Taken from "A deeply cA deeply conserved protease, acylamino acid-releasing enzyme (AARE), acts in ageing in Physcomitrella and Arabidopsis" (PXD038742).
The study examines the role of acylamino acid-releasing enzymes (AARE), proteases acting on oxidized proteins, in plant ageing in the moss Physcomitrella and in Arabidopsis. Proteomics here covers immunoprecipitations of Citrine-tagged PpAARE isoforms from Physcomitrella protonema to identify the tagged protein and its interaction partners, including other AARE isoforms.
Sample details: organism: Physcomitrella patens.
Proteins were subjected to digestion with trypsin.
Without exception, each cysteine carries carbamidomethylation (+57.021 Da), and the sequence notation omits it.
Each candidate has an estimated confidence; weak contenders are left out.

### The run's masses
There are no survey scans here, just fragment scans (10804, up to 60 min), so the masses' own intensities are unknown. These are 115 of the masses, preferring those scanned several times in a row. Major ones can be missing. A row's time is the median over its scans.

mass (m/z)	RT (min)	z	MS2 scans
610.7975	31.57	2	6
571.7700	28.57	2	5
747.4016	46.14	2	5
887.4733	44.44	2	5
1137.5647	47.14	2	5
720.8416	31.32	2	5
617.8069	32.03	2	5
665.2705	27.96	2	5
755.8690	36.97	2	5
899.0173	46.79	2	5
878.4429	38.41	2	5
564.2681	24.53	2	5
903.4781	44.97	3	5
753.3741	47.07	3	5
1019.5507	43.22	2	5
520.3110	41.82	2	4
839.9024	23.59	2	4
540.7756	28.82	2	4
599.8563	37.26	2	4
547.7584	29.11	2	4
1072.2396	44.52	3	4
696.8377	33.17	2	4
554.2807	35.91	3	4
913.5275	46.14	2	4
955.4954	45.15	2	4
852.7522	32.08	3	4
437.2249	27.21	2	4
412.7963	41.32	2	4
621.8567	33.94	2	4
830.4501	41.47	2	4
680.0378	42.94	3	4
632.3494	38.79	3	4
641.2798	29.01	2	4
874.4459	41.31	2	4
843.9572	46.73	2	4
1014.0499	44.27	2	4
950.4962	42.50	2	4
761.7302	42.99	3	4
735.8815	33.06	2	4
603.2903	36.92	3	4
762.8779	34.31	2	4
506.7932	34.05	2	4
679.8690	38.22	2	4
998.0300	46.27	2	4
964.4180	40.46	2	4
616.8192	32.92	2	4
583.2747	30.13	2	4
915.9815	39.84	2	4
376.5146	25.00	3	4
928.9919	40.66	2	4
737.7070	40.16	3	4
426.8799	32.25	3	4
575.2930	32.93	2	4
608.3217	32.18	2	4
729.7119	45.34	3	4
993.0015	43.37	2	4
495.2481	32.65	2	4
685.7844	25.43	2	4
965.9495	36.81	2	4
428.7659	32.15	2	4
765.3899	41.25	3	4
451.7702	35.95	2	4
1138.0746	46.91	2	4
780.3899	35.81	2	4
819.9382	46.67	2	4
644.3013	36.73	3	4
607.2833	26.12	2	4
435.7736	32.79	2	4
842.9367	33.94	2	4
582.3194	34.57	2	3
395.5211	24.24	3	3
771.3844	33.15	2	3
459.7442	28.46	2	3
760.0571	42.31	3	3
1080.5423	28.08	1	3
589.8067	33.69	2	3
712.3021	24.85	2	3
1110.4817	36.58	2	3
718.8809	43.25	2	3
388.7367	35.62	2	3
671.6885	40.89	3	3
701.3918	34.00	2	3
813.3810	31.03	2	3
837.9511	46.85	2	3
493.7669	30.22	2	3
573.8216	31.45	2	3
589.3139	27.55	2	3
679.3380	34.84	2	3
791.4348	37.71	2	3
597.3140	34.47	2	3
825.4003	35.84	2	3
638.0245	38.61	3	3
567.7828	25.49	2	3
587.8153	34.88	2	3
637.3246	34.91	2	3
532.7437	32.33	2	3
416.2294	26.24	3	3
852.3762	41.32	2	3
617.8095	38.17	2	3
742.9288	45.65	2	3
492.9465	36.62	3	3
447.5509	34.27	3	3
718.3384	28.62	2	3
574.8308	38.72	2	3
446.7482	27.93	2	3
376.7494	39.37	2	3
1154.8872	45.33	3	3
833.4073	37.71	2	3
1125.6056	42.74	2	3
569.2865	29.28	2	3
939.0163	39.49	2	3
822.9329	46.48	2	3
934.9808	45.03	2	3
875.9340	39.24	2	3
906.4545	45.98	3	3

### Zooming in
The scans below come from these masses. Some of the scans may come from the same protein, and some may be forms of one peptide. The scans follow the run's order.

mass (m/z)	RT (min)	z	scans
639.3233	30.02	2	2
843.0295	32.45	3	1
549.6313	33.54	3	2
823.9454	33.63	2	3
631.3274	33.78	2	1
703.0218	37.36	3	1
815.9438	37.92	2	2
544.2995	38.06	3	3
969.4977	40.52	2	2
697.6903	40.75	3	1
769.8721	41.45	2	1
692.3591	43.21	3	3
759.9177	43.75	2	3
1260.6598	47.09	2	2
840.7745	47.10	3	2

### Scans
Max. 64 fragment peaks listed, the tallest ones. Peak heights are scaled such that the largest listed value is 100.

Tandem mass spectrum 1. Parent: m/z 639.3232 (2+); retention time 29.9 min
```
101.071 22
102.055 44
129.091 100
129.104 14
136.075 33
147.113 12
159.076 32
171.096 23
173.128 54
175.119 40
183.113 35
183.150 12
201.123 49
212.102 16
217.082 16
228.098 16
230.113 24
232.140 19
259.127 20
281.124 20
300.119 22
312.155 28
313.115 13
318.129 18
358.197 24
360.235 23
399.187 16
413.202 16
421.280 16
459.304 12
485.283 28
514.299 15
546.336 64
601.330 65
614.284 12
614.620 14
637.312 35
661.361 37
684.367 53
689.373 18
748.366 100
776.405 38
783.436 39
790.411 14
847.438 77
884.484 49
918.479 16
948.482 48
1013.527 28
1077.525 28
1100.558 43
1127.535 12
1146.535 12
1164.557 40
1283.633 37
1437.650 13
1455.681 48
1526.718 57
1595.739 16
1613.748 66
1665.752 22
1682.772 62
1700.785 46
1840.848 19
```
Candidate sequences:
  ISETVM[Oxidation]SRPLE [99%]
Annotated peaks:
* 748.366 = y6+
* 847.438 = y7+
* 601.330 = y5+
* 173.128 = a2+
* 684.367 = y6-CH4SO+
* 884.484 = y8-CH4SO+
* 201.123 = b2+
* 948.482 = y8+
* 102.055 = E immonium
* 1100.558 = y10-CH4SO+
* 1164.557 = y10+
* 783.436 = y7-CH4SO+
* 183.113 = b2-H2O+
* 1013.527 = y9-CH4SO+
* 1077.525 = y9+
* 312.155 = b3-H2O+
* 358.197 = y3+
* 300.119 = SET-H2O internal
* 318.129 = SET internal
* 413.202 = b4-H2O+
* 514.299 = y4+

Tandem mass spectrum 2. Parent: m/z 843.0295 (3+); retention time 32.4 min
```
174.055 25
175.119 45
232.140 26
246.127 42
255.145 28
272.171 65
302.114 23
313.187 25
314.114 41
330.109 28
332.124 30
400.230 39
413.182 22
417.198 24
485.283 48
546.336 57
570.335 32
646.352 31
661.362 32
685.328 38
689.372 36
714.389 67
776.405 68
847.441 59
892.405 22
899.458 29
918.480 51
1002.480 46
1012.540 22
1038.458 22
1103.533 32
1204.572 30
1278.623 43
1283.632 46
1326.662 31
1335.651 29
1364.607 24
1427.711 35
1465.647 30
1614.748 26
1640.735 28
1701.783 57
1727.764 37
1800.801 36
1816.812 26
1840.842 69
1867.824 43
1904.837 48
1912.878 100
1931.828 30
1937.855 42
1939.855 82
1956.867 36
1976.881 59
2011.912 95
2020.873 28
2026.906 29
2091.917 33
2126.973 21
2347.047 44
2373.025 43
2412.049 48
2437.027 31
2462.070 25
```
Candidate sequences:
  CINCEGSGALTCTTCQGSGIQPR [90%]
Annotated peaks:
* 714.389 = y7+
* 272.171 = y2+
* 1002.480 = y9+
* 175.119 = y1+
* 246.127 = a2+
* 400.230 = y3+
* 1103.533 = y10+
* 570.335 = y5+
* 1465.647 = y13+
* 1204.572 = y11+
* 255.145 = y2-NH3+
* 1364.607 = y12+

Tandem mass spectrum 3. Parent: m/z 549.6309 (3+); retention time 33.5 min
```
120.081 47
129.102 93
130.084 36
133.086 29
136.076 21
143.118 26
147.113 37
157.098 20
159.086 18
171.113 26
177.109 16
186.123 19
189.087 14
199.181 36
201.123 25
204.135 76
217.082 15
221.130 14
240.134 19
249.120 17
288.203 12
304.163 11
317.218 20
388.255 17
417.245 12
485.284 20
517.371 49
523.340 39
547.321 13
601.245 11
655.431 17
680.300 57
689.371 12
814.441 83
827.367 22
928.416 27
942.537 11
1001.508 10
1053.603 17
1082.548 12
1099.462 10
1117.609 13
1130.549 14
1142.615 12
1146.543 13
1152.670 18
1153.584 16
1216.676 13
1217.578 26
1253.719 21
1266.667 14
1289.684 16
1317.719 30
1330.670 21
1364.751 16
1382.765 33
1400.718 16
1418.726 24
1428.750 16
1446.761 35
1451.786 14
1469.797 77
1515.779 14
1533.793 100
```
Relative to scan 1, this peptide measures about 369.24 Da heavier. The peaks in common include that scan's b2+. Moved by the same mass: that scan's y6+ to 1117.609 (y10+ here), y7+ to 1216.676 (y11+ here), y8+ to 1317.719 (y12+ here), y9+ to 1446.761 (y13+ here), y10+ to 1533.793 (y14+ here).
Candidate sequences:
  ISETVM[Oxidation]SRPLEAIGK [99%]
Annotated peaks:
* 1533.793 = y14+
* 129.102 = y1-H2O+
* 1469.797 = y14-CH4SO+
* 204.135 = y2+
* 147.113 = y1+
* 130.084 = y1-NH3+
* 1446.761 = y13+
* 1382.765 = y13-CH4SO+
* 1317.719 = y12+
* 201.123 = b2+
* 1253.719 = y12-CH4SO+
* 1330.670 = b12+
* 317.218 = y3+
* 186.123 = y2-H2O+
* 1152.670 = y11-CH4SO+
* 388.255 = y4+
* 1053.603 = y10-CH4SO+
* 1428.750 = y13-H2O+
* 1515.779 = y14-H2O+
* 1266.667 = b12-CH4SO+
* 1216.676 = y11+
* 1117.609 = y10+

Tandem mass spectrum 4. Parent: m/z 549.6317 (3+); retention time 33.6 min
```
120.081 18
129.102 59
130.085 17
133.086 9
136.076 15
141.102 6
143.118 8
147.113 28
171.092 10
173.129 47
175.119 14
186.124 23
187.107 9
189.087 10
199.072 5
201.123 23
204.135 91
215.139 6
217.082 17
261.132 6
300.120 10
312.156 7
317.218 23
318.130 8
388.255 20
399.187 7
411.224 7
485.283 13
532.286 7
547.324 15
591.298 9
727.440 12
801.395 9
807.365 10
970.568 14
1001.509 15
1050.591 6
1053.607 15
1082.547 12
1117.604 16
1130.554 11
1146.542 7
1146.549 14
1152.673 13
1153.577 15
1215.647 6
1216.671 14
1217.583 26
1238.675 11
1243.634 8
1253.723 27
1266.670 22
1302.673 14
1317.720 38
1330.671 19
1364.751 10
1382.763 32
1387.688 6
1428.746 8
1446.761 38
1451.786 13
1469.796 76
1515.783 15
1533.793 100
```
Same precursor as scan 3 and at about the same time. The peaks in common include that scan's y2+, y3+, y4+, y10+, y11+, y12+, y13+ and y14+.
Candidate sequences:
  ISETVM[Oxidation]SRPLEAIGK [99%]
Annotated peaks:
* 1533.793 = y14+
* 204.135 = y2+
* 1469.796 = y14-CH4SO+
* 129.102 = y1-H2O+
* 173.129 = a2+
* 1446.761 = y13+
* 1317.720 = y12+
* 1382.763 = y13-CH4SO+
* 147.113 = y1+
* 1253.723 = y12-CH4SO+
* 317.218 = y3+
* 186.124 = y2-H2O+
* 201.123 = b2+
* 1266.670 = b12-CH4SO+
* 388.255 = y4+
* 1330.671 = b12+
* 130.085 = y1-NH3+
* 217.082 = SE internal
* 1117.604 = y10+
* 1515.783 = y14-H2O+
* 1053.607 = y10-CH4SO+
* 1302.673 = a12+
* 1216.671 = y11+
* 970.568 = y9+
* 1152.673 = y11-CH4SO+
* 727.440 = y7+
* 189.087 = SE-CO internal
* 300.120 = SET-H2O internal
* 187.107 = y2-NH3+
* 318.130 = SET internal
* 1428.746 = y13-H2O+
* 411.224 = PLEA internal
* 312.156 = b3-H2O+
* 199.072 = SE-H2O internal

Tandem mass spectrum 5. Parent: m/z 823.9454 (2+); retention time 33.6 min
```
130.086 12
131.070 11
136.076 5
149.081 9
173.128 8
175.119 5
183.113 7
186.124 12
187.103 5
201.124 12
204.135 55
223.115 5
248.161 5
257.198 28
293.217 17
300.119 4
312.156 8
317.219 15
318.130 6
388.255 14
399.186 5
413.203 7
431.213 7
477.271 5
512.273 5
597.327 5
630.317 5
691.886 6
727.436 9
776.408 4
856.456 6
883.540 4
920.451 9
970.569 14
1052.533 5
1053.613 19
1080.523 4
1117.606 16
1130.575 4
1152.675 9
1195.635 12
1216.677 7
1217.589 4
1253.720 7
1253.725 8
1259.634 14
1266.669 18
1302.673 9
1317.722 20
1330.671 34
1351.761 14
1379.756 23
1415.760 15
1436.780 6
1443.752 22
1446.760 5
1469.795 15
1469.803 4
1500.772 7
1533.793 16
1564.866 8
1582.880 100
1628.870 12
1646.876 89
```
The same neutral mass as scan 4, in a different charge state and at about the same time. Recurring here: scan 4's y4+, y7+, y9+, y10+, y11+, y12+, y13+ and y14+.
Candidate sequences:
  ISETVM[Oxidation]SRPLEAIGK [99%]
Annotated peaks:
* 1646.876 = precursor+
* 204.135 = y2+
* 1330.671 = b12+
* 1379.756 = b13-CH4SO+
* 1443.752 = b13+
* 1317.722 = y12+
* 1266.669 = b12-CH4SO+
* 1533.793 = y14+
* 1117.606 = y10+
* 317.219 = y3+
* 1415.760 = a13+
* 1469.795 = y14-CH4SO+
* 388.255 = y4+
* 1259.634 = b11+
* 970.569 = y9+
* 1195.635 = b11-CH4SO+
* 130.086 = y1-NH3+
* 201.124 = b2+
* 186.124 = y2-H2O+
* 727.436 = y7+
* 920.451 = b8+
* 1152.675 = y11-CH4SO+
* 1302.673 = a12+
* 173.128 = a2+
* 312.156 = b3-H2O+
* 1216.677 = y11+
* 413.203 = b4-H2O+
* 1253.720 = y12-CH4SO+
* 1500.772 = b14+
* 183.113 = b2-H2O+
* 431.213 = b4+
* 1436.780 = b14-CH4SO+
* 856.456 = b8-CH4SO+
* 318.130 = SET internal
* 630.317 = b11++
* 1446.760 = y13+
* 512.273 = b5-H2O+
* 477.271 = y9-NH3++
* 300.119 = SET-H2O internal
* 883.540 = y8+
* 1130.575 = b10+

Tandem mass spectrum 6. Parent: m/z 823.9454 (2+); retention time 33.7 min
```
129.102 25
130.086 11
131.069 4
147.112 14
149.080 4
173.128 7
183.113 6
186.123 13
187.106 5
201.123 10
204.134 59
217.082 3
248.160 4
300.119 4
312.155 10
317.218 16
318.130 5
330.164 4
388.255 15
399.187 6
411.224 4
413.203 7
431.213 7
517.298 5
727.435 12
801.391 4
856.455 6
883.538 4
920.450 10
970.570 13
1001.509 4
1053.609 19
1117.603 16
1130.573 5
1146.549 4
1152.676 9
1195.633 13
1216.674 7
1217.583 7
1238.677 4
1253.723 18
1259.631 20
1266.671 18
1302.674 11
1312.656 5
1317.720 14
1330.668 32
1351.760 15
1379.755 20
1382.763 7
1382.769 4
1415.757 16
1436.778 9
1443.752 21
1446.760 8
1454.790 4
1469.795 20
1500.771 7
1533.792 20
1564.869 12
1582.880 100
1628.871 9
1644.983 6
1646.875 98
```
Same precursor as scan 5 and at about the same time. Shared peaks include scan 5's y7+, y8+, y9+, y10+, y11+, y12+, y13+ and y14+.
Candidate sequences:
  ISETVM[Oxidation]SRPLEAIGK [99%]
Annotated peaks:
* 1646.875 = precursor+
* 204.134 = y2+
* 1330.668 = b12+
* 129.102 = y1-H2O+
* 1443.752 = b13+
* 1379.755 = b13-CH4SO+
* 1533.792 = y14+
* 1469.795 = y14-CH4SO+
* 1259.631 = b11+
* 1053.609 = y10-CH4SO+
* 1253.723 = y12-CH4SO+
* 1266.671 = b12-CH4SO+
* 1415.757 = a13+
* 1117.603 = y10+
* 317.218 = y3+
* 388.255 = y4+
* 147.112 = y1+
* 1317.720 = y12+
* 1195.633 = b11-CH4SO+
* 186.123 = y2-H2O+
* 970.570 = y9+
* 727.435 = y7+
* 130.086 = y1-NH3+
* 1302.674 = a12+
* 920.450 = b8+
* 201.123 = b2+
* 312.155 = b3-H2O+
* 1152.676 = y11-CH4SO+
* 1436.778 = b14-CH4SO+
* 1446.760 = y13+
* 413.203 = b4-H2O+
* 1382.763 = y13-CH4SO+
* 431.213 = b4+
* 173.128 = a2+
* 1500.771 = b14+
* 1216.674 = y11+
* 856.455 = b8-CH4SO+
* 183.113 = b2-H2O+
* 517.298 = y5+
* 1312.656 = b12-H2O+
* 318.130 = SET internal
* 187.106 = y2-NH3+
* 300.119 = SET-H2O internal
* 411.224 = PLEA internal
* 883.538 = y8+
* 330.164 = b3+
* 217.082 = SE internal

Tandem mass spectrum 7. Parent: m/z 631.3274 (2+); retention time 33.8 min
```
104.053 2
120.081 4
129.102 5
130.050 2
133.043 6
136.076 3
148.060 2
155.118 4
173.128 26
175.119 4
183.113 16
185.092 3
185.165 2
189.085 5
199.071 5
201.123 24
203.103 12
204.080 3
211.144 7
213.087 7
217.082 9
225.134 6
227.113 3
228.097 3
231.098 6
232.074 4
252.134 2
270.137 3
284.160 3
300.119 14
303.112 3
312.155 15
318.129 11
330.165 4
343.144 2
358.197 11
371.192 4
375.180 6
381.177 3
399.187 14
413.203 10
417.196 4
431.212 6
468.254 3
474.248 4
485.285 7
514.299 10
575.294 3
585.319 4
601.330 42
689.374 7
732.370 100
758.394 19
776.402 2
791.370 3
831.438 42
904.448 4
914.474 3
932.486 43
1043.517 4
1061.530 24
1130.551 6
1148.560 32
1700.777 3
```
Relative to scan 1, the neutral mass is about 15.99 Da lighter. Recurring here: scan 1's b2+, y3+, y4+ and y5+. Moved by the same mass: scan 1's y6+ to 732.370, y7+ to 831.438, y8+ to 932.486, y9+ to 1061.530, y10+ to 1148.560.
Candidate sequences:
  ISETVMSRPLE [99%]
Annotated peaks:
* 732.370 = y6+
* 932.486 = y8+
* 831.438 = y7+
* 601.330 = y5+
* 1148.560 = y10+
* 173.128 = a2+
* 201.123 = b2+
* 1061.530 = y9+
* 183.113 = b2-H2O+
* 312.155 = b3-H2O+
* 300.119 = SET-H2O internal
* 203.103 = ET-CO internal
* 358.197 = y3+
* 318.129 = SET internal
* 413.203 = b4-H2O+
* 514.299 = y4+
* 217.082 = SE internal
* 213.087 = ET-H2O internal
* 211.144 = PL internal
* 1130.551 = y10-H2O+
* 231.098 = ET internal
* 375.180 = MSR internal
* 431.212 = b4+
* 199.071 = SE-H2O internal
* 189.085 = SE-CO internal
* 417.196 = SETV internal
* 474.248 = VMSR internal
* 1043.517 = y9-H2O+
* 330.165 = b3+
* 904.448 = b8+
* 914.474 = y8-H2O+
* 104.053 = M immonium
* 130.050 = y1-H2O+
* 148.060 = y1+

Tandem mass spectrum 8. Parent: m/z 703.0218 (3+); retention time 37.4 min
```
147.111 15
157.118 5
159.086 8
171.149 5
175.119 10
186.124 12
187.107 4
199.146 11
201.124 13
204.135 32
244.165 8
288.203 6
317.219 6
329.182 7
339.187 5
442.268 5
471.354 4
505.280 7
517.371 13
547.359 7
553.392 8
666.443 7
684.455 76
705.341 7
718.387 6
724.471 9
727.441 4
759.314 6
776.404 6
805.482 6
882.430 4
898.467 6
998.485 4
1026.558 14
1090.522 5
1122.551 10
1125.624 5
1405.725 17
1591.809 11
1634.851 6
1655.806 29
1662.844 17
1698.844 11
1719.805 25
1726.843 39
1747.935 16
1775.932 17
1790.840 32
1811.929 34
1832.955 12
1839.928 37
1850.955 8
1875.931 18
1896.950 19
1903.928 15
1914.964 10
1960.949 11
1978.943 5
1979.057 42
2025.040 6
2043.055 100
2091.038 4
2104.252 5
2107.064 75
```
Against scan 5, the neutral mass is about 460.17 Da heavier. Recurring here: that scan's y2+, y3+ and y7+. Shifted by that mass: that scan's b11+ to 1719.805 (b14+ here), b12+ to 1790.840 (b15+ here), b13+ to 1903.928 (b16+ here), b14+ to 1960.949 (b17+ here).
Candidate sequences:
  [Acetyl]-M[Oxidation]DRISETVM[Oxidation]SRPLEAIGK [90%]
Annotated peaks:
* 2107.064 = precursor+
* 1726.843 = b15-CH4SO+
* 1839.928 = b16-CH4SO+
* 204.135 = y2+
* 1790.840 = b15+
* 1655.806 = b14-CH4SO+
* 1719.805 = b14+
* 1896.950 = b17-CH4SO+
* 1875.931 = a16+
* 1903.928 = b16+
* 147.111 = y1+
* 186.124 = y2-H2O+
* 1960.949 = b17+
* 317.219 = y3+
* 442.268 = y8++
* 187.107 = y2-NH3+
* 727.441 = y7+

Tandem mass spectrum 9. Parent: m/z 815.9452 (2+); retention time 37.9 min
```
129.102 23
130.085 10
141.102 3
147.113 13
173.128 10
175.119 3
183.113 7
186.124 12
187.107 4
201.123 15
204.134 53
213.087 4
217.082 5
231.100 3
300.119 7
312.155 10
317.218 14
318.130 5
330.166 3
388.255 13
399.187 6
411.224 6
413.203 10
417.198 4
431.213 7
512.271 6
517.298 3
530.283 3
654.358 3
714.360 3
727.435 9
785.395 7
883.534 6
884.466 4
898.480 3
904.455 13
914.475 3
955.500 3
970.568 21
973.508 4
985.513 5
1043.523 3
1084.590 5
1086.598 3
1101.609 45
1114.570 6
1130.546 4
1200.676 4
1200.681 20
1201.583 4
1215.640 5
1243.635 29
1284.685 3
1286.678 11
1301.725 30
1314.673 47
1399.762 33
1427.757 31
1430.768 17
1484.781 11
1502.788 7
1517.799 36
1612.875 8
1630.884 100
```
Compared with scan 3, this peptide measures about 16.00 Da lighter. Recurring here: that scan's b2+, y1+, y2+, y3+ and y4+. Shifted by that mass: scan 3's b12+ to 1314.673, y10+ to 1101.609, y11+ to 1200.676, y12+ to 1301.725, y13+ to 1430.768.
Candidate sequences:
  ISETVMSRPLEAIGK [99%]
Annotated peaks:
* 1630.884 = precursor+
* 204.134 = y2+
* 1314.673 = b12+
* 1101.609 = y10+
* 1517.799 = y14+
* 1399.762 = a13+
* 1427.757 = b13+
* 1301.725 = y12+
* 1243.635 = b11+
* 129.102 = y1-H2O+
* 970.568 = y9+
* 1430.768 = y13+
* 201.123 = b2+
* 317.218 = y3+
* 904.455 = b8+
* 147.113 = y1+
* 388.255 = y4+
* 186.124 = y2-H2O+
* 1484.781 = b14+
* 1286.678 = a12+
* 312.155 = b3-H2O+
* 413.203 = b4-H2O+
* 130.085 = y1-NH3+
* 173.128 = a2+
* 727.435 = y7+
* 183.113 = b2-H2O+
* 300.119 = SET-H2O internal
* 431.213 = b4+
* 883.534 = y8+
* 411.224 = PLEA internal
* 512.271 = b5-H2O+
* 318.130 = SET internal
* 217.082 = SE internal
* 1215.640 = a11+
* 1084.590 = y10-NH3+
* 1200.676 = y11+
* 187.107 = y2-NH3+
* 417.198 = SETV internal
* 213.087 = ET-H2O internal
* 530.283 = b5+
* 330.166 = b3+
* 517.298 = y5+
* 231.100 = ET internal

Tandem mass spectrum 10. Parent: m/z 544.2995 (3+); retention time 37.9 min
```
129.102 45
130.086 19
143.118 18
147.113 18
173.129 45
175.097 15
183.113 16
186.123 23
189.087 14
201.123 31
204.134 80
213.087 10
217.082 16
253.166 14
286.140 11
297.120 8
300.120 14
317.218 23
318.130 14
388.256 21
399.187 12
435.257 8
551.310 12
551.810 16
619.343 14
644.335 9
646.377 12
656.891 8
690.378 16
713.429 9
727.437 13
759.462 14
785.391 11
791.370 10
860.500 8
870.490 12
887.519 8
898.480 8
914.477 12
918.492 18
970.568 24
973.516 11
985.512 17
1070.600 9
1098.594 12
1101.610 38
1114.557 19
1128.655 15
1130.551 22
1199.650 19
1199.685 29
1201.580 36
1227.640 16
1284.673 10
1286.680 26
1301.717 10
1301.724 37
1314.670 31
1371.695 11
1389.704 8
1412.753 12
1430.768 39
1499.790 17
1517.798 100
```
The same neutral mass as scan 9, in a different charge state and at about the same time. The peaks in common include that scan's y3+, y4+, y7+, y9+, y10+, y12+, y13+ and y14+.
Candidate sequences:
  ISETVMSRPLEAIGK [99%]
Annotated peaks:
* 1517.798 = y14+
* 204.134 = y2+
* 129.102 = y1-H2O+
* 173.129 = a2+
* 1430.768 = y13+
* 1101.610 = y10+
* 1301.724 = y12+
* 201.123 = b2+
* 1314.670 = b12+
* 1286.680 = a12+
* 970.568 = y9+
* 186.123 = y2-H2O+
* 317.218 = y3+
* 388.256 = y4+
* 130.086 = y1-NH3+
* 147.113 = y1+
* 1499.790 = y14-H2O+
* 217.082 = SE internal
* 183.113 = b2-H2O+
* 300.120 = SET-H2O internal
* 318.130 = SET internal
* 189.087 = SE-CO internal
* 727.437 = y7+
* 551.310 = y10++
* 1412.753 = y13-H2O+

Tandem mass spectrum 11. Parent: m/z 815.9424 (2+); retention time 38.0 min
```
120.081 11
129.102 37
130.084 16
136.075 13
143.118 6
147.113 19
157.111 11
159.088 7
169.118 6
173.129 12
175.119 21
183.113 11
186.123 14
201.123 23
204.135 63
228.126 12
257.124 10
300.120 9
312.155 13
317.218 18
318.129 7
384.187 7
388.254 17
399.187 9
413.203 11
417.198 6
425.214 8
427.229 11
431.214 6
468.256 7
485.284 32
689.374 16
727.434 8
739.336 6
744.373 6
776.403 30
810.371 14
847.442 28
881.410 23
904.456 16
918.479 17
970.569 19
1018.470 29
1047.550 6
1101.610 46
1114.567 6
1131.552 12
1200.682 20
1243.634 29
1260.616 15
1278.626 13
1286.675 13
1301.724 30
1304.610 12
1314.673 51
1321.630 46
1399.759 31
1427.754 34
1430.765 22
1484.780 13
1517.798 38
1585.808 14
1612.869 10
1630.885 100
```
The same precursor as scan 9 and at about the same time. Shared peaks include that scan's y4+, y7+, y9+, y10+, y11+, y12+, y13+ and y14+.
Candidate sequences:
  ISETVMSRPLEAIGK [99%]
Annotated peaks:
* 1630.885 = precursor+
* 204.135 = y2+
* 1314.673 = b12+
* 1101.610 = y10+
* 1517.798 = y14+
* 129.102 = y1-H2O+
* 1427.754 = b13+
* 1399.759 = a13+
* 1301.724 = y12+
* 1243.634 = b11+
* 201.123 = b2+
* 1430.765 = y13+
* 1200.682 = y11+
* 147.113 = y1+
* 970.569 = y9+
* 317.218 = y3+
* 388.254 = y4+
* 130.084 = y1-NH3+
* 904.456 = b8+
* 186.123 = y2-H2O+
* 1286.675 = a12+
* 1484.780 = b14+
* 312.155 = b3-H2O+
* 173.129 = a2+
* 183.113 = b2-H2O+
* 413.203 = b4-H2O+
* 300.120 = SET-H2O internal
* 727.434 = y7+
* 318.129 = SET internal
* 417.198 = SETV internal
* 431.214 = b4+

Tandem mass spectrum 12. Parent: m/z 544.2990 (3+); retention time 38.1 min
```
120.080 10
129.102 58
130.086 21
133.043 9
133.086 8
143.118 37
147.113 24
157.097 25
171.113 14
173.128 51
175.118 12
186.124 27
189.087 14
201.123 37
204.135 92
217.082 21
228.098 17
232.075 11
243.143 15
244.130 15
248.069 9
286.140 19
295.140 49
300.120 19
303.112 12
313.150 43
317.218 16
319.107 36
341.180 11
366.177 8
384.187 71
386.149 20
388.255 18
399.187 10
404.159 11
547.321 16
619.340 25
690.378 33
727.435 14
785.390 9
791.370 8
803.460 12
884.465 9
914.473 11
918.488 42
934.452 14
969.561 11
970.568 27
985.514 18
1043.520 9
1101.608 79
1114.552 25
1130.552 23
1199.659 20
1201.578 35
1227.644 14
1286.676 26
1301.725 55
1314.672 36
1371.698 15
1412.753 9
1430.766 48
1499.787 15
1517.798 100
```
Same neutral mass as scan 9, at another charge and at about the same time. Recurring here: scan 9's y3+, y4+, y7+, y9+, y10+, y12+, y13+ and y14+.
Candidate sequences:
  ISETVMSRPLEAIGK [99%]
Annotated peaks:
* 1517.798 = y14+
* 204.135 = y2+
* 1101.608 = y10+
* 129.102 = y1-H2O+
* 1301.725 = y12+
* 173.128 = a2+
* 1430.766 = y13+
* 201.123 = b2+
* 1314.672 = b12+
* 970.568 = y9+
* 186.124 = y2-H2O+
* 1286.676 = a12+
* 147.113 = y1+
* 130.086 = y1-NH3+
* 388.255 = y4+
* 317.218 = y3+
* 1499.787 = y14-H2O+
* 727.435 = y7+
* 1412.753 = y13-H2O+

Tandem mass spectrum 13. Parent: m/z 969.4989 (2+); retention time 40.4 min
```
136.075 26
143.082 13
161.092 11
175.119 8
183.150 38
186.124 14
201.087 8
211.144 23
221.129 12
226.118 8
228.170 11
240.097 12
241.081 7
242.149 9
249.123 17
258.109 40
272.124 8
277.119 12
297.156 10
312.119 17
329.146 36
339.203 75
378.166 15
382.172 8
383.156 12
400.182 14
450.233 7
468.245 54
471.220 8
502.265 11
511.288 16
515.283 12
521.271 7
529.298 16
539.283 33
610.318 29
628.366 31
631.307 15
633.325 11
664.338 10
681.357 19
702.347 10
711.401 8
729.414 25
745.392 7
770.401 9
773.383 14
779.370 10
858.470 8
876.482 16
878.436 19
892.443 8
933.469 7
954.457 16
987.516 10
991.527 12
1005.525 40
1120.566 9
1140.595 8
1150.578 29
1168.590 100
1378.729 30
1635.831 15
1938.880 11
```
Candidate sequences:
  LTGKEVTFEYPIQEAAAA [99%]
Annotated peaks:
* 1168.590 = b10+
* 339.203 = PIQ internal
* 468.245 = PIQE internal
* 1005.525 = b9+
* 329.146 = QEA internal
* 539.283 = PIQEA internal
* 628.366 = b6+
* 1378.729 = b12+
* 1150.578 = b10-H2O+
* 610.318 = PIQEAA internal
* 136.075 = Y immonium
* 729.414 = b7+
* 681.357 = b12-NH3++
* 511.288 = b5-H2O+
* 529.298 = b5+
* 876.482 = b8+
* 378.166 = TFE internal
* 1635.831 = b14+
* 400.182 = QEAA internal
* 143.082 = y2-H2O+
* 633.325 = b11++
* 502.265 = YPIQ internal
* 161.092 = y2+
* 987.516 = b9-H2O+
* 770.401 = y8+
* 858.470 = b8-H2O+
* 1140.595 = a10+
* 711.401 = b7-H2O+
* 272.124 = EAA internal
* 933.469 = y9+

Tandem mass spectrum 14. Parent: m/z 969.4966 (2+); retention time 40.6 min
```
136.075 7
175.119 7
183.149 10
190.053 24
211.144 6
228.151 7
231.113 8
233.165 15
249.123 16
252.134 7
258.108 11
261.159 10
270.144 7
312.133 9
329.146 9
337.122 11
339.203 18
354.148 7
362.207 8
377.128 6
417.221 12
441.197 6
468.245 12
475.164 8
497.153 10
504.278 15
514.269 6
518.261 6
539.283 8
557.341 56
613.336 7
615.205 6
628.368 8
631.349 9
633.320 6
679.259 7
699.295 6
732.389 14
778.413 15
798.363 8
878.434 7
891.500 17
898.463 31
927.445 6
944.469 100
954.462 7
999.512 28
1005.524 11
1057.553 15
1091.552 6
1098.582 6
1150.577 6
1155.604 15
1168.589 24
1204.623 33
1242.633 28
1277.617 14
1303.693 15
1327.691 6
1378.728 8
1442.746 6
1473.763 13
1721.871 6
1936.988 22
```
The same precursor as scan 13 and at about the same time. Recurring here: scan 13's b6+, b9+, b10+, b11++ and b12+.
Candidate sequences:
  LTGKEVTFEYPIQEAAAA [90%]
Annotated peaks:
* 1168.589 = b10+
* 1005.524 = b9+
* 628.368 = b6+
* 1378.728 = b12+
* 136.075 = Y immonium
* 1150.577 = b10-H2O+
* 633.320 = b11++

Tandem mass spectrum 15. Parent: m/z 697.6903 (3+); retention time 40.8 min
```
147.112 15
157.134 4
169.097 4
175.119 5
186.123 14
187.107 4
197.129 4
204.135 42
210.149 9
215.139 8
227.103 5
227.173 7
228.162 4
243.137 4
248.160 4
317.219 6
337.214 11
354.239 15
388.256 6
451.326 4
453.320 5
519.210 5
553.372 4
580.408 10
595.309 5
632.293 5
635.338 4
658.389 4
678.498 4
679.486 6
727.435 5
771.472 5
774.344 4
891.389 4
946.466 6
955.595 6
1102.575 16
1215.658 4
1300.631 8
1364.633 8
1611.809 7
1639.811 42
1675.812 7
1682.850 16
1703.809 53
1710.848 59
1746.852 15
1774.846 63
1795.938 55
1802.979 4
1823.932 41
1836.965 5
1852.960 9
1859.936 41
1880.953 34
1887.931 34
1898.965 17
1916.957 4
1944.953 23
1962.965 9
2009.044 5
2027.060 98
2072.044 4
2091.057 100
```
Against scan 8, this peptide measures about 15.99 Da lighter. The peaks in common include that scan's y1+, y2+, y3+ and y7+. Shifted by that mass: that scan's b14+ to 1703.809, b15+ to 1774.846, b16+ to 1887.931, b17+ to 1944.953.
Candidate sequences:
  [Acetyl]-MDRISETVM[Oxidation]SRPLEAIGK [70%]
  [Acetyl]-M[Oxidation]DRISETVMSRPLEAIGK [20%]
Annotated peaks for the leading candidate:
* 2091.057 = precursor+
* 1774.846 = b15+
* 1710.848 = b15-CH4SO+
* 1703.809 = b14+
* 1639.811 = b14-CH4SO+
* 204.135 = y2+
* 1859.936 = a16+
* 1823.932 = b16-CH4SO+
* 1887.931 = b16+
* 1880.953 = b17-CH4SO+
* 1944.953 = b17+
* 147.112 = y1+
* 1746.852 = a15+
* 186.123 = y2-H2O+
* 1300.631 = b11-CH4SO+
* 1364.633 = b11+
* 1675.812 = a14+
* 317.219 = y3+
* 388.256 = y4+
* 727.435 = y7+
* 1916.957 = a17+
* 187.107 = y2-NH3+
* 774.344 = b6+
* 1802.979 = y16+

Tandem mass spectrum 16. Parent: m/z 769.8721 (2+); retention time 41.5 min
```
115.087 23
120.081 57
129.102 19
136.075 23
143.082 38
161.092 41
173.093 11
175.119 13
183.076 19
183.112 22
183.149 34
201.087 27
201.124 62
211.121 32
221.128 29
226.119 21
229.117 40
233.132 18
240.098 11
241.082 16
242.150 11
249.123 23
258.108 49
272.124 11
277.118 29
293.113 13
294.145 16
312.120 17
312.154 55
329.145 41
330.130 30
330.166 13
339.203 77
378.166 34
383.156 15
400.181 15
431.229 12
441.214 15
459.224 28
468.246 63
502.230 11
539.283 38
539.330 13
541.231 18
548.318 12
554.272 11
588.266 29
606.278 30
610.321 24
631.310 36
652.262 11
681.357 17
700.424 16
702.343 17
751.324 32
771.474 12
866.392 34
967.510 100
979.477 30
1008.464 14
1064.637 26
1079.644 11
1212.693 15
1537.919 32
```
Relative to scan 14, this peptide measures about 399.25 Da lighter. Shifted by that mass: scan 14's b6+ to 229.117 (b2+ here), b9+ to 606.278 (b5+ here), b12+ to 979.477 (b8+ here).
Candidate sequences:
  EVTFEYPIQEAAAA [90%]
Annotated peaks:
* 339.203 = PIQ internal
* 468.246 = PIQE internal
* 201.124 = a2+
* 120.081 = F immonium
* 312.154 = b3-H2O+
* 161.092 = y2+
* 329.145 = QEA internal
* 229.117 = b2+
* 143.082 = y2-H2O+
* 539.283 = PIQEA internal
* 866.392 = b7+
* 378.166 = TFE internal
* 751.324 = b6-H2O+
* 979.477 = b8+
* 606.278 = b5+
* 588.266 = b5-H2O+
* 459.224 = b4-H2O+
* 610.321 = PIQEAA internal
* 136.075 = Y immonium
* 541.231 = TFEY internal
* 400.181 = QEAA internal
* 330.166 = b3+
* 272.124 = EAA internal

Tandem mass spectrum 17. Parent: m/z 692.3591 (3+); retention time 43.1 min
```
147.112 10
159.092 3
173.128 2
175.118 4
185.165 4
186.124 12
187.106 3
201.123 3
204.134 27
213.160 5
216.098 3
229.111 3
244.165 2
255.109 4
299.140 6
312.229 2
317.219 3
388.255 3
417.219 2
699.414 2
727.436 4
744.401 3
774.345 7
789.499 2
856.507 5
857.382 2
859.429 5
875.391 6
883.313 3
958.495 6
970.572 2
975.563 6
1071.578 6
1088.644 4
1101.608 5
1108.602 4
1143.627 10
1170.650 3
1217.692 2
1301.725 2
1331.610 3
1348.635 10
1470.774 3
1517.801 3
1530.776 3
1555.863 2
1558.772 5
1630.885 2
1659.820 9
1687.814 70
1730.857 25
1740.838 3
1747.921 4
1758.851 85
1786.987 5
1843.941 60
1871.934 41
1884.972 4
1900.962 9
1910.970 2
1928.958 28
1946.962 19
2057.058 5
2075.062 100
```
Against scan 8, the neutral mass is about 31.99 Da lighter. Recurring here: that scan's y1+, y2+, y3+ and y7+. Moved by the same mass: that scan's b14+ to 1687.814, b15+ to 1758.851, b16+ to 1871.934, b17+ to 1928.958.
Candidate sequences:
  [Acetyl]-MDRISETVMSRPLEAIGK [99%]
Annotated peaks:
* 2075.062 = precursor+
* 1758.851 = b15+
* 1687.814 = b14+
* 1843.941 = a16+
* 1871.934 = b16+
* 1928.958 = b17+
* 204.134 = y2+
* 1730.857 = a15+
* 186.124 = y2-H2O+
* 1348.635 = b11+
* 147.112 = y1+
* 1900.962 = a17+
* 1659.820 = a14+
* 774.345 = b6+
* 875.391 = b7+
* 1558.772 = b13+
* 1101.608 = y10+
* 1786.987 = y16+
* 727.436 = y7+
* 1884.972 = y17-NH3+
* 1331.610 = b11-NH3+
* 1517.801 = y14+
* 187.106 = y2-NH3+
* 317.219 = y3+
* 1530.776 = a13+
* 201.123 = IS internal
* 1740.838 = b15-H2O+
* 388.255 = y4+
* 1630.885 = y15+
* 857.382 = b7-H2O+
* 970.572 = y9+
* 1301.725 = y12+
* 173.128 = IS-CO internal

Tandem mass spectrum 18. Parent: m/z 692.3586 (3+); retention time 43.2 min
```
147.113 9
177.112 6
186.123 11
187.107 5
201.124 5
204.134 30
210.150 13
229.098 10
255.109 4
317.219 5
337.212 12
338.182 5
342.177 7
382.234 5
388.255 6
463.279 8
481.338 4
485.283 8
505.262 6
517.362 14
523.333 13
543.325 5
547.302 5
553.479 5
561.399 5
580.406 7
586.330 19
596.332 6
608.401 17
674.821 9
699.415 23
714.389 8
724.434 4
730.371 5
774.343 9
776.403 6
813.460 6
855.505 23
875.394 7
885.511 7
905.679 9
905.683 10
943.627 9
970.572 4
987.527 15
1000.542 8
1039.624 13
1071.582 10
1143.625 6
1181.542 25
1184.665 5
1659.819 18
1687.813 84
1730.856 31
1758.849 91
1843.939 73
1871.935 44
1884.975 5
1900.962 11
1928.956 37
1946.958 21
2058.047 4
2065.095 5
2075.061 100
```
Same precursor as scan 17 and at about the same time. Shared peaks include scan 17's b15+, b16+, b17+, y1+, y2+, y3+, y4+ and y9+.
Candidate sequences:
  [Acetyl]-MDRISETVMSRPLEAIGK [90%]
Annotated peaks:
* 2075.061 = precursor+
* 1758.849 = b15+
* 1687.813 = b14+
* 1843.939 = a16+
* 1871.935 = b16+
* 1928.956 = b17+
* 1730.856 = a15+
* 204.134 = y2+
* 1659.819 = a14+
* 186.123 = y2-H2O+
* 1900.962 = a17+
* 774.343 = b6+
* 147.113 = y1+
* 674.821 = b11++
* 875.394 = b7+
* 596.332 = y16+++
* 388.255 = y4+
* 1884.975 = y17-NH3+
* 317.219 = y3+
* 187.107 = y2-NH3+
* 970.572 = y9+

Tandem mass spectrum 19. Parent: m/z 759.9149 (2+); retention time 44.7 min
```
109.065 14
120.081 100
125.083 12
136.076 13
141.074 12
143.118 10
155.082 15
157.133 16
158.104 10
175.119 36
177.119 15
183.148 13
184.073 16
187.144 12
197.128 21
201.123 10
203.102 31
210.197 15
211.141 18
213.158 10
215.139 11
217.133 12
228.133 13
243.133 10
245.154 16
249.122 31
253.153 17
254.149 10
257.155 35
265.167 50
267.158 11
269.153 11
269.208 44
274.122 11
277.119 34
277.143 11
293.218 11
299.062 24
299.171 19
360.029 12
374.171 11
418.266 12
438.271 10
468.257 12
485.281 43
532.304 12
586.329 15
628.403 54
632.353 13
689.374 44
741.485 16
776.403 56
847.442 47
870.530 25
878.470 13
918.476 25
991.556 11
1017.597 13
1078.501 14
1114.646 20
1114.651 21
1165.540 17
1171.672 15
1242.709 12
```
Candidate sequences:
  FEAGPFELPIASIK [99%]
Annotated peaks:
* 120.081 = F immonium
* 628.403 = y6+
* 277.119 = b2+
* 249.122 = a2+
* 870.530 = y8+
* 1114.651 = y10+
* 741.485 = y7+
* 1171.672 = y11+
* 1017.597 = y9+
* 1242.709 = y12+
* 418.266 = y4+
* 374.171 = PFE internal

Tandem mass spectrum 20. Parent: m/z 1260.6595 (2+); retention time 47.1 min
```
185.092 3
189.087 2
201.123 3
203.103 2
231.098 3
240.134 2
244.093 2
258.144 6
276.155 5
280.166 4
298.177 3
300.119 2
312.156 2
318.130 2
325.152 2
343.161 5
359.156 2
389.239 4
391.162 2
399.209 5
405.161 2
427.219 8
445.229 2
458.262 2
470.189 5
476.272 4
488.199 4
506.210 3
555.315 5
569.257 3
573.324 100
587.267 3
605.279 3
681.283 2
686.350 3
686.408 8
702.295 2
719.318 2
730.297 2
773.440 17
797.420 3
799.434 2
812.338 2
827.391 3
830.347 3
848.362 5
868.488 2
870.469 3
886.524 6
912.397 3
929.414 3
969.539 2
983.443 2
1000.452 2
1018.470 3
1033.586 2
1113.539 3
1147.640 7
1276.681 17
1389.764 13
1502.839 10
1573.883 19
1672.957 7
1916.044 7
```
Candidate sequences:
  TSSTEVNEVALLENFLSIPSIEK [99%]
Annotated peaks:
* 573.324 = y5+
* 1573.883 = y14+
* 773.440 = y7+
* 1276.681 = y11+
* 1389.764 = y12+
* 1502.839 = y13+
* 686.408 = y6+
* 427.219 = PSIE internal
* 1672.957 = y15+
* 1147.640 = y10+
* 1916.044 = y17+
* 886.524 = y8+
* 258.144 = y2-H2O+
* 276.155 = y2+
* 343.161 = EVN internal
* 848.362 = b8+
* 555.315 = y5-H2O+
* 488.199 = b5-H2O+
* 476.272 = y4+
* 389.239 = y3+
* 280.166 = SIP-H2O internal
* 587.267 = b6-H2O+
* 605.279 = b6+
* 1113.539 = b11-H2O+
* 830.347 = b8-H2O+
* 185.092 = PS internal
* 201.123 = LS internal
* 506.210 = b5+
* 231.098 = TE internal
* 1018.470 = b10+
* 298.177 = SIP internal
* 929.414 = b9-H2O+
* 244.093 = NE internal
* 1000.452 = b10-H2O+
* 318.130 = STE internal
* 359.156 = b4-H2O+
* 458.262 = y4-H2O+
* 1033.586 = y9+
* 405.161 = SSTE internal
* 325.152 = EVN-H2O internal
* 391.162 = ENF internal
* 203.103 = TE-CO internal
* 189.087 = b2+
* 702.295 = b7-NH3+
* 300.119 = STE-H2O internal
* 719.318 = b7+

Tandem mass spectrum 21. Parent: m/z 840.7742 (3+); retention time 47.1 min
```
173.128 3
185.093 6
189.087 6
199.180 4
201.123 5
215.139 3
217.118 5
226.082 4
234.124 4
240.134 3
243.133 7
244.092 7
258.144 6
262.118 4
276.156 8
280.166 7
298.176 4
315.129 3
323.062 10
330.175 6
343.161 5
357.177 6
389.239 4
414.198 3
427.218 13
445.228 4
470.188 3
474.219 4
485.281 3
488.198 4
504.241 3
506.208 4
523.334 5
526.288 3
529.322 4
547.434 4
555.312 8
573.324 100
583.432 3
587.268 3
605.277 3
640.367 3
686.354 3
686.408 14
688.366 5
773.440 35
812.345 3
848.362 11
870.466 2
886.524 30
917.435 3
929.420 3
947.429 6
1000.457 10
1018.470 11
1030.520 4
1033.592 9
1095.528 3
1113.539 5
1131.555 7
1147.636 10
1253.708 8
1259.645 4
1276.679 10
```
Same neutral mass as scan 20, in a different charge state and at about the same time. The peaks in common include that scan's y3+, y5+, y6+, y7+, y8+, y9+, y10+ and y11+.
Candidate sequences:
  TSSTEVNEVALLENFLSIPSIEK [99%]
Annotated peaks:
* 573.324 = y5+
* 773.440 = y7+
* 886.524 = y8+
* 686.408 = y6+
* 427.218 = PSIE internal
* 1018.470 = b10+
* 848.362 = b8+
* 1276.679 = y11+
* 1000.457 = b10-H2O+
* 1147.636 = y10+
* 1033.592 = y9+
* 276.156 = y2+
* 555.312 = y5-H2O+
* 280.166 = SIP-H2O internal
* 1131.555 = b11+
* 244.092 = NE internal
* 243.133 = LE internal
* 947.429 = b9+
* 189.087 = b2+
* 357.177 = LEN internal
* 258.144 = y2-H2O+
* 185.093 = PS internal
* 1113.539 = b11-H2O+
* 343.161 = EVN internal
* 201.123 = LS internal
* 389.239 = y3+
* 488.198 = b5-H2O+
* 234.124 = NF-CO internal
* 298.176 = SIP internal
* 262.118 = NF internal
* 1259.645 = y11-NH3+
* 226.082 = NE-H2O internal
* 506.208 = b5+
* 587.268 = b6-H2O+
* 605.277 = b6+
* 414.198 = NEVA internal
* 929.420 = b9-H2O+
* 504.241 = LENF internal
* 215.139 = LE-CO internal
* 173.128 = LS-CO internal

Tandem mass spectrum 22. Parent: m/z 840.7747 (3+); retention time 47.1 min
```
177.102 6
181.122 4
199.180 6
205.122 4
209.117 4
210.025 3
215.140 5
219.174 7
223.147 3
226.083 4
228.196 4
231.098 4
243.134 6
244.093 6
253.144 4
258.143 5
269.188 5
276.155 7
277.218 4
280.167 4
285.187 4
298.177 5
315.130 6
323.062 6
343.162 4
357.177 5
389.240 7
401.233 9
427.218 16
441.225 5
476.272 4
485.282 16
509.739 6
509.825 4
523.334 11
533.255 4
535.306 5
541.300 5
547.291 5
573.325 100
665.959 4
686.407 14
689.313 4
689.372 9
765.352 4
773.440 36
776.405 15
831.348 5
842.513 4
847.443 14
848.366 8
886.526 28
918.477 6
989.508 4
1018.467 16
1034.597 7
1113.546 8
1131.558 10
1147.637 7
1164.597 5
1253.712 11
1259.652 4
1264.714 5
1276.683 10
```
The same precursor as scan 21 and at about the same time. The peaks in common include scan 21's y2+, y3+, y5+, y6+, y7+, y8+, y10+ and y11+.
Candidate sequences:
  TSSTEVNEVALLENFLSIPSIEK [99%]
Annotated peaks:
* 573.325 = y5+
* 773.440 = y7+
* 886.526 = y8+
* 1018.467 = b10+
* 427.218 = PSIE internal
* 686.407 = y6+
* 1131.558 = b11+
* 1276.683 = y11+
* 848.366 = b8+
* 1113.546 = b11-H2O+
* 276.155 = y2+
* 1147.637 = y10+
* 389.240 = y3+
* 243.134 = LE internal
* 244.093 = NE internal
* 258.143 = y2-H2O+
* 215.140 = LE-CO internal
* 298.177 = SIP internal
* 357.177 = LEN internal
* 1259.652 = y11-NH3+
* 476.272 = y4+
* 280.167 = SIP-H2O internal
* 231.098 = TE internal
* 226.083 = NE-H2O internal
* 343.162 = EVN internal

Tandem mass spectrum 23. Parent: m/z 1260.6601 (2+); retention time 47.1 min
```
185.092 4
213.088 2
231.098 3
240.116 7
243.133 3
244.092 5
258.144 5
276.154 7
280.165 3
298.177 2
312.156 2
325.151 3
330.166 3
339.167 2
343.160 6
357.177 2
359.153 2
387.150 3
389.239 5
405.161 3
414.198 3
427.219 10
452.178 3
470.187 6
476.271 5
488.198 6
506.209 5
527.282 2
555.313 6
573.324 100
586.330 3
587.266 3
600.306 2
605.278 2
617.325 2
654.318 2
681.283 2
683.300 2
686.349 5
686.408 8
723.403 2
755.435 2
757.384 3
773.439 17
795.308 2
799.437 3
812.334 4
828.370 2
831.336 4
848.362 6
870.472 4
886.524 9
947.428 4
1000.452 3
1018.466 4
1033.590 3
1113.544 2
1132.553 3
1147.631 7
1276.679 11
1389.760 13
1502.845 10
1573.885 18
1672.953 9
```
Same precursor as scan 20 and at about the same time. The peaks in common include that scan's y8+, y9+, y10+, y11+, y12+, y13+, y14+ and y15+.
Candidate sequences:
  TSSTEVNEVALLENFLSIPSIEK [98%]
Annotated peaks:
* 573.324 = y5+
* 1573.885 = y14+
* 773.439 = y7+
* 1389.760 = y12+
* 1276.679 = y11+
* 1502.845 = y13+
* 427.219 = PSIE internal
* 1672.953 = y15+
* 886.524 = y8+
* 686.408 = y6+
* 276.154 = y2+
* 1147.631 = y10+
* 488.198 = b5-H2O+
* 343.160 = EVN internal
* 848.362 = b8+
* 555.313 = y5-H2O+
* 244.092 = NE internal
* 258.144 = y2-H2O+
* 389.239 = y3+
* 476.271 = y4+
* 506.209 = b5+
* 185.092 = PS internal
* 947.428 = b9+
* 831.336 = b8-NH3+
* 1018.466 = b10+
* 330.166 = TEV internal
* 587.266 = b6-H2O+
* 405.161 = SSTE internal
* 325.151 = EVN-H2O internal
* 280.165 = SIP-H2O internal
* 243.133 = LE internal
* 231.098 = TE internal
* 414.198 = NEVA internal
* 1033.590 = y9+
* 1000.452 = b10-H2O+
* 312.156 = TEV-H2O internal
* 605.278 = b6+
* 359.153 = b4-H2O+
* 1113.544 = b11-H2O+
* 357.177 = LEN internal
* 339.167 = LEN-H2O internal
* 298.177 = SIP internal
* 213.088 = TE-H2O internal
* 755.435 = y7-H2O+

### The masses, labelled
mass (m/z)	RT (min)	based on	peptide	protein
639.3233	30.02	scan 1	ISETVM[Oxidation]SRPLE	Prolyl endopeptidase (A0A2K1JRJ6)
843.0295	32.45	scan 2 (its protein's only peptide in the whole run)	CINCEGSGALTCTTCQGSGIQPR	Protein SPA, chloroplastic (A0A2K1IA21) (rests on one peptide)
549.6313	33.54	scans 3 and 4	ISETVM[Oxidation]SRPLEAIGK	Prolyl endopeptidase (A0A2K1JRJ6)
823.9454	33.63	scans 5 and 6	ISETVM[Oxidation]SRPLEAIGK	Prolyl endopeptidase (A0A2K1JRJ6)
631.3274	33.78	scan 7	ISETVMSRPLE	Prolyl endopeptidase (A0A2K1JRJ6)
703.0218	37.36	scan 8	[Acetyl]-M[Oxidation]DRISETVM[Oxidation]SRPLEAIGK	Prolyl endopeptidase (A0A2K1JRJ6)
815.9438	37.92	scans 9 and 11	ISETVMSRPLEAIGK	Prolyl endopeptidase (A0A2K1JRJ6)
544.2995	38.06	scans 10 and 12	ISETVMSRPLEAIGK	Prolyl endopeptidase (A0A2K1JRJ6)
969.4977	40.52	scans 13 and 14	LTGKEVTFEYPIQEAAAA	40S ribosomal protein S7 (A9T1N9)
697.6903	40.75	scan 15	[Acetyl]-MDRISETVM[Oxidation]SRPLEAIGK (site uncertain)	Prolyl endopeptidase (A0A2K1JRJ6)
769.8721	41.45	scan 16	EVTFEYPIQEAAAA	40S ribosomal protein S7 (A9T1N9)
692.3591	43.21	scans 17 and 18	[Acetyl]-MDRISETVMSRPLEAIGK	Prolyl endopeptidase (A0A2K1JRJ6)
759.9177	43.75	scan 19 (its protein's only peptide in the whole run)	FEAGPFELPIASIK	NAD(P)-binding domain-containing protein (A9RF95) (rests on one peptide)
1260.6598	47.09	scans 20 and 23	TSSTEVNEVALLENFLSIPSIEK	Prolyl endopeptidase (A0A2K1JRJ6)
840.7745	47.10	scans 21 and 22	TSSTEVNEVALLENFLSIPSIEK	Prolyl endopeptidase (A0A2K1JRJ6)

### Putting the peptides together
- Scans 1, 3, 4, 5, 6, 7, 8, 9, 10, 11, 12, 15, 17, 18, 20, 21, 22 and 23: 4 peptides of Prolyl endopeptidase (LOC112289886, A0A2K1JRJ6, Physcomitrium patens). These scans cover residues 1-41 of its 783 residues.
- Scans 13, 14 and 16: 2 peptides of 40S ribosomal protein S7 (LOC112273574, A9T1N9, Physcomitrium patens). These scans cover residues 178-195 of its 195 residues.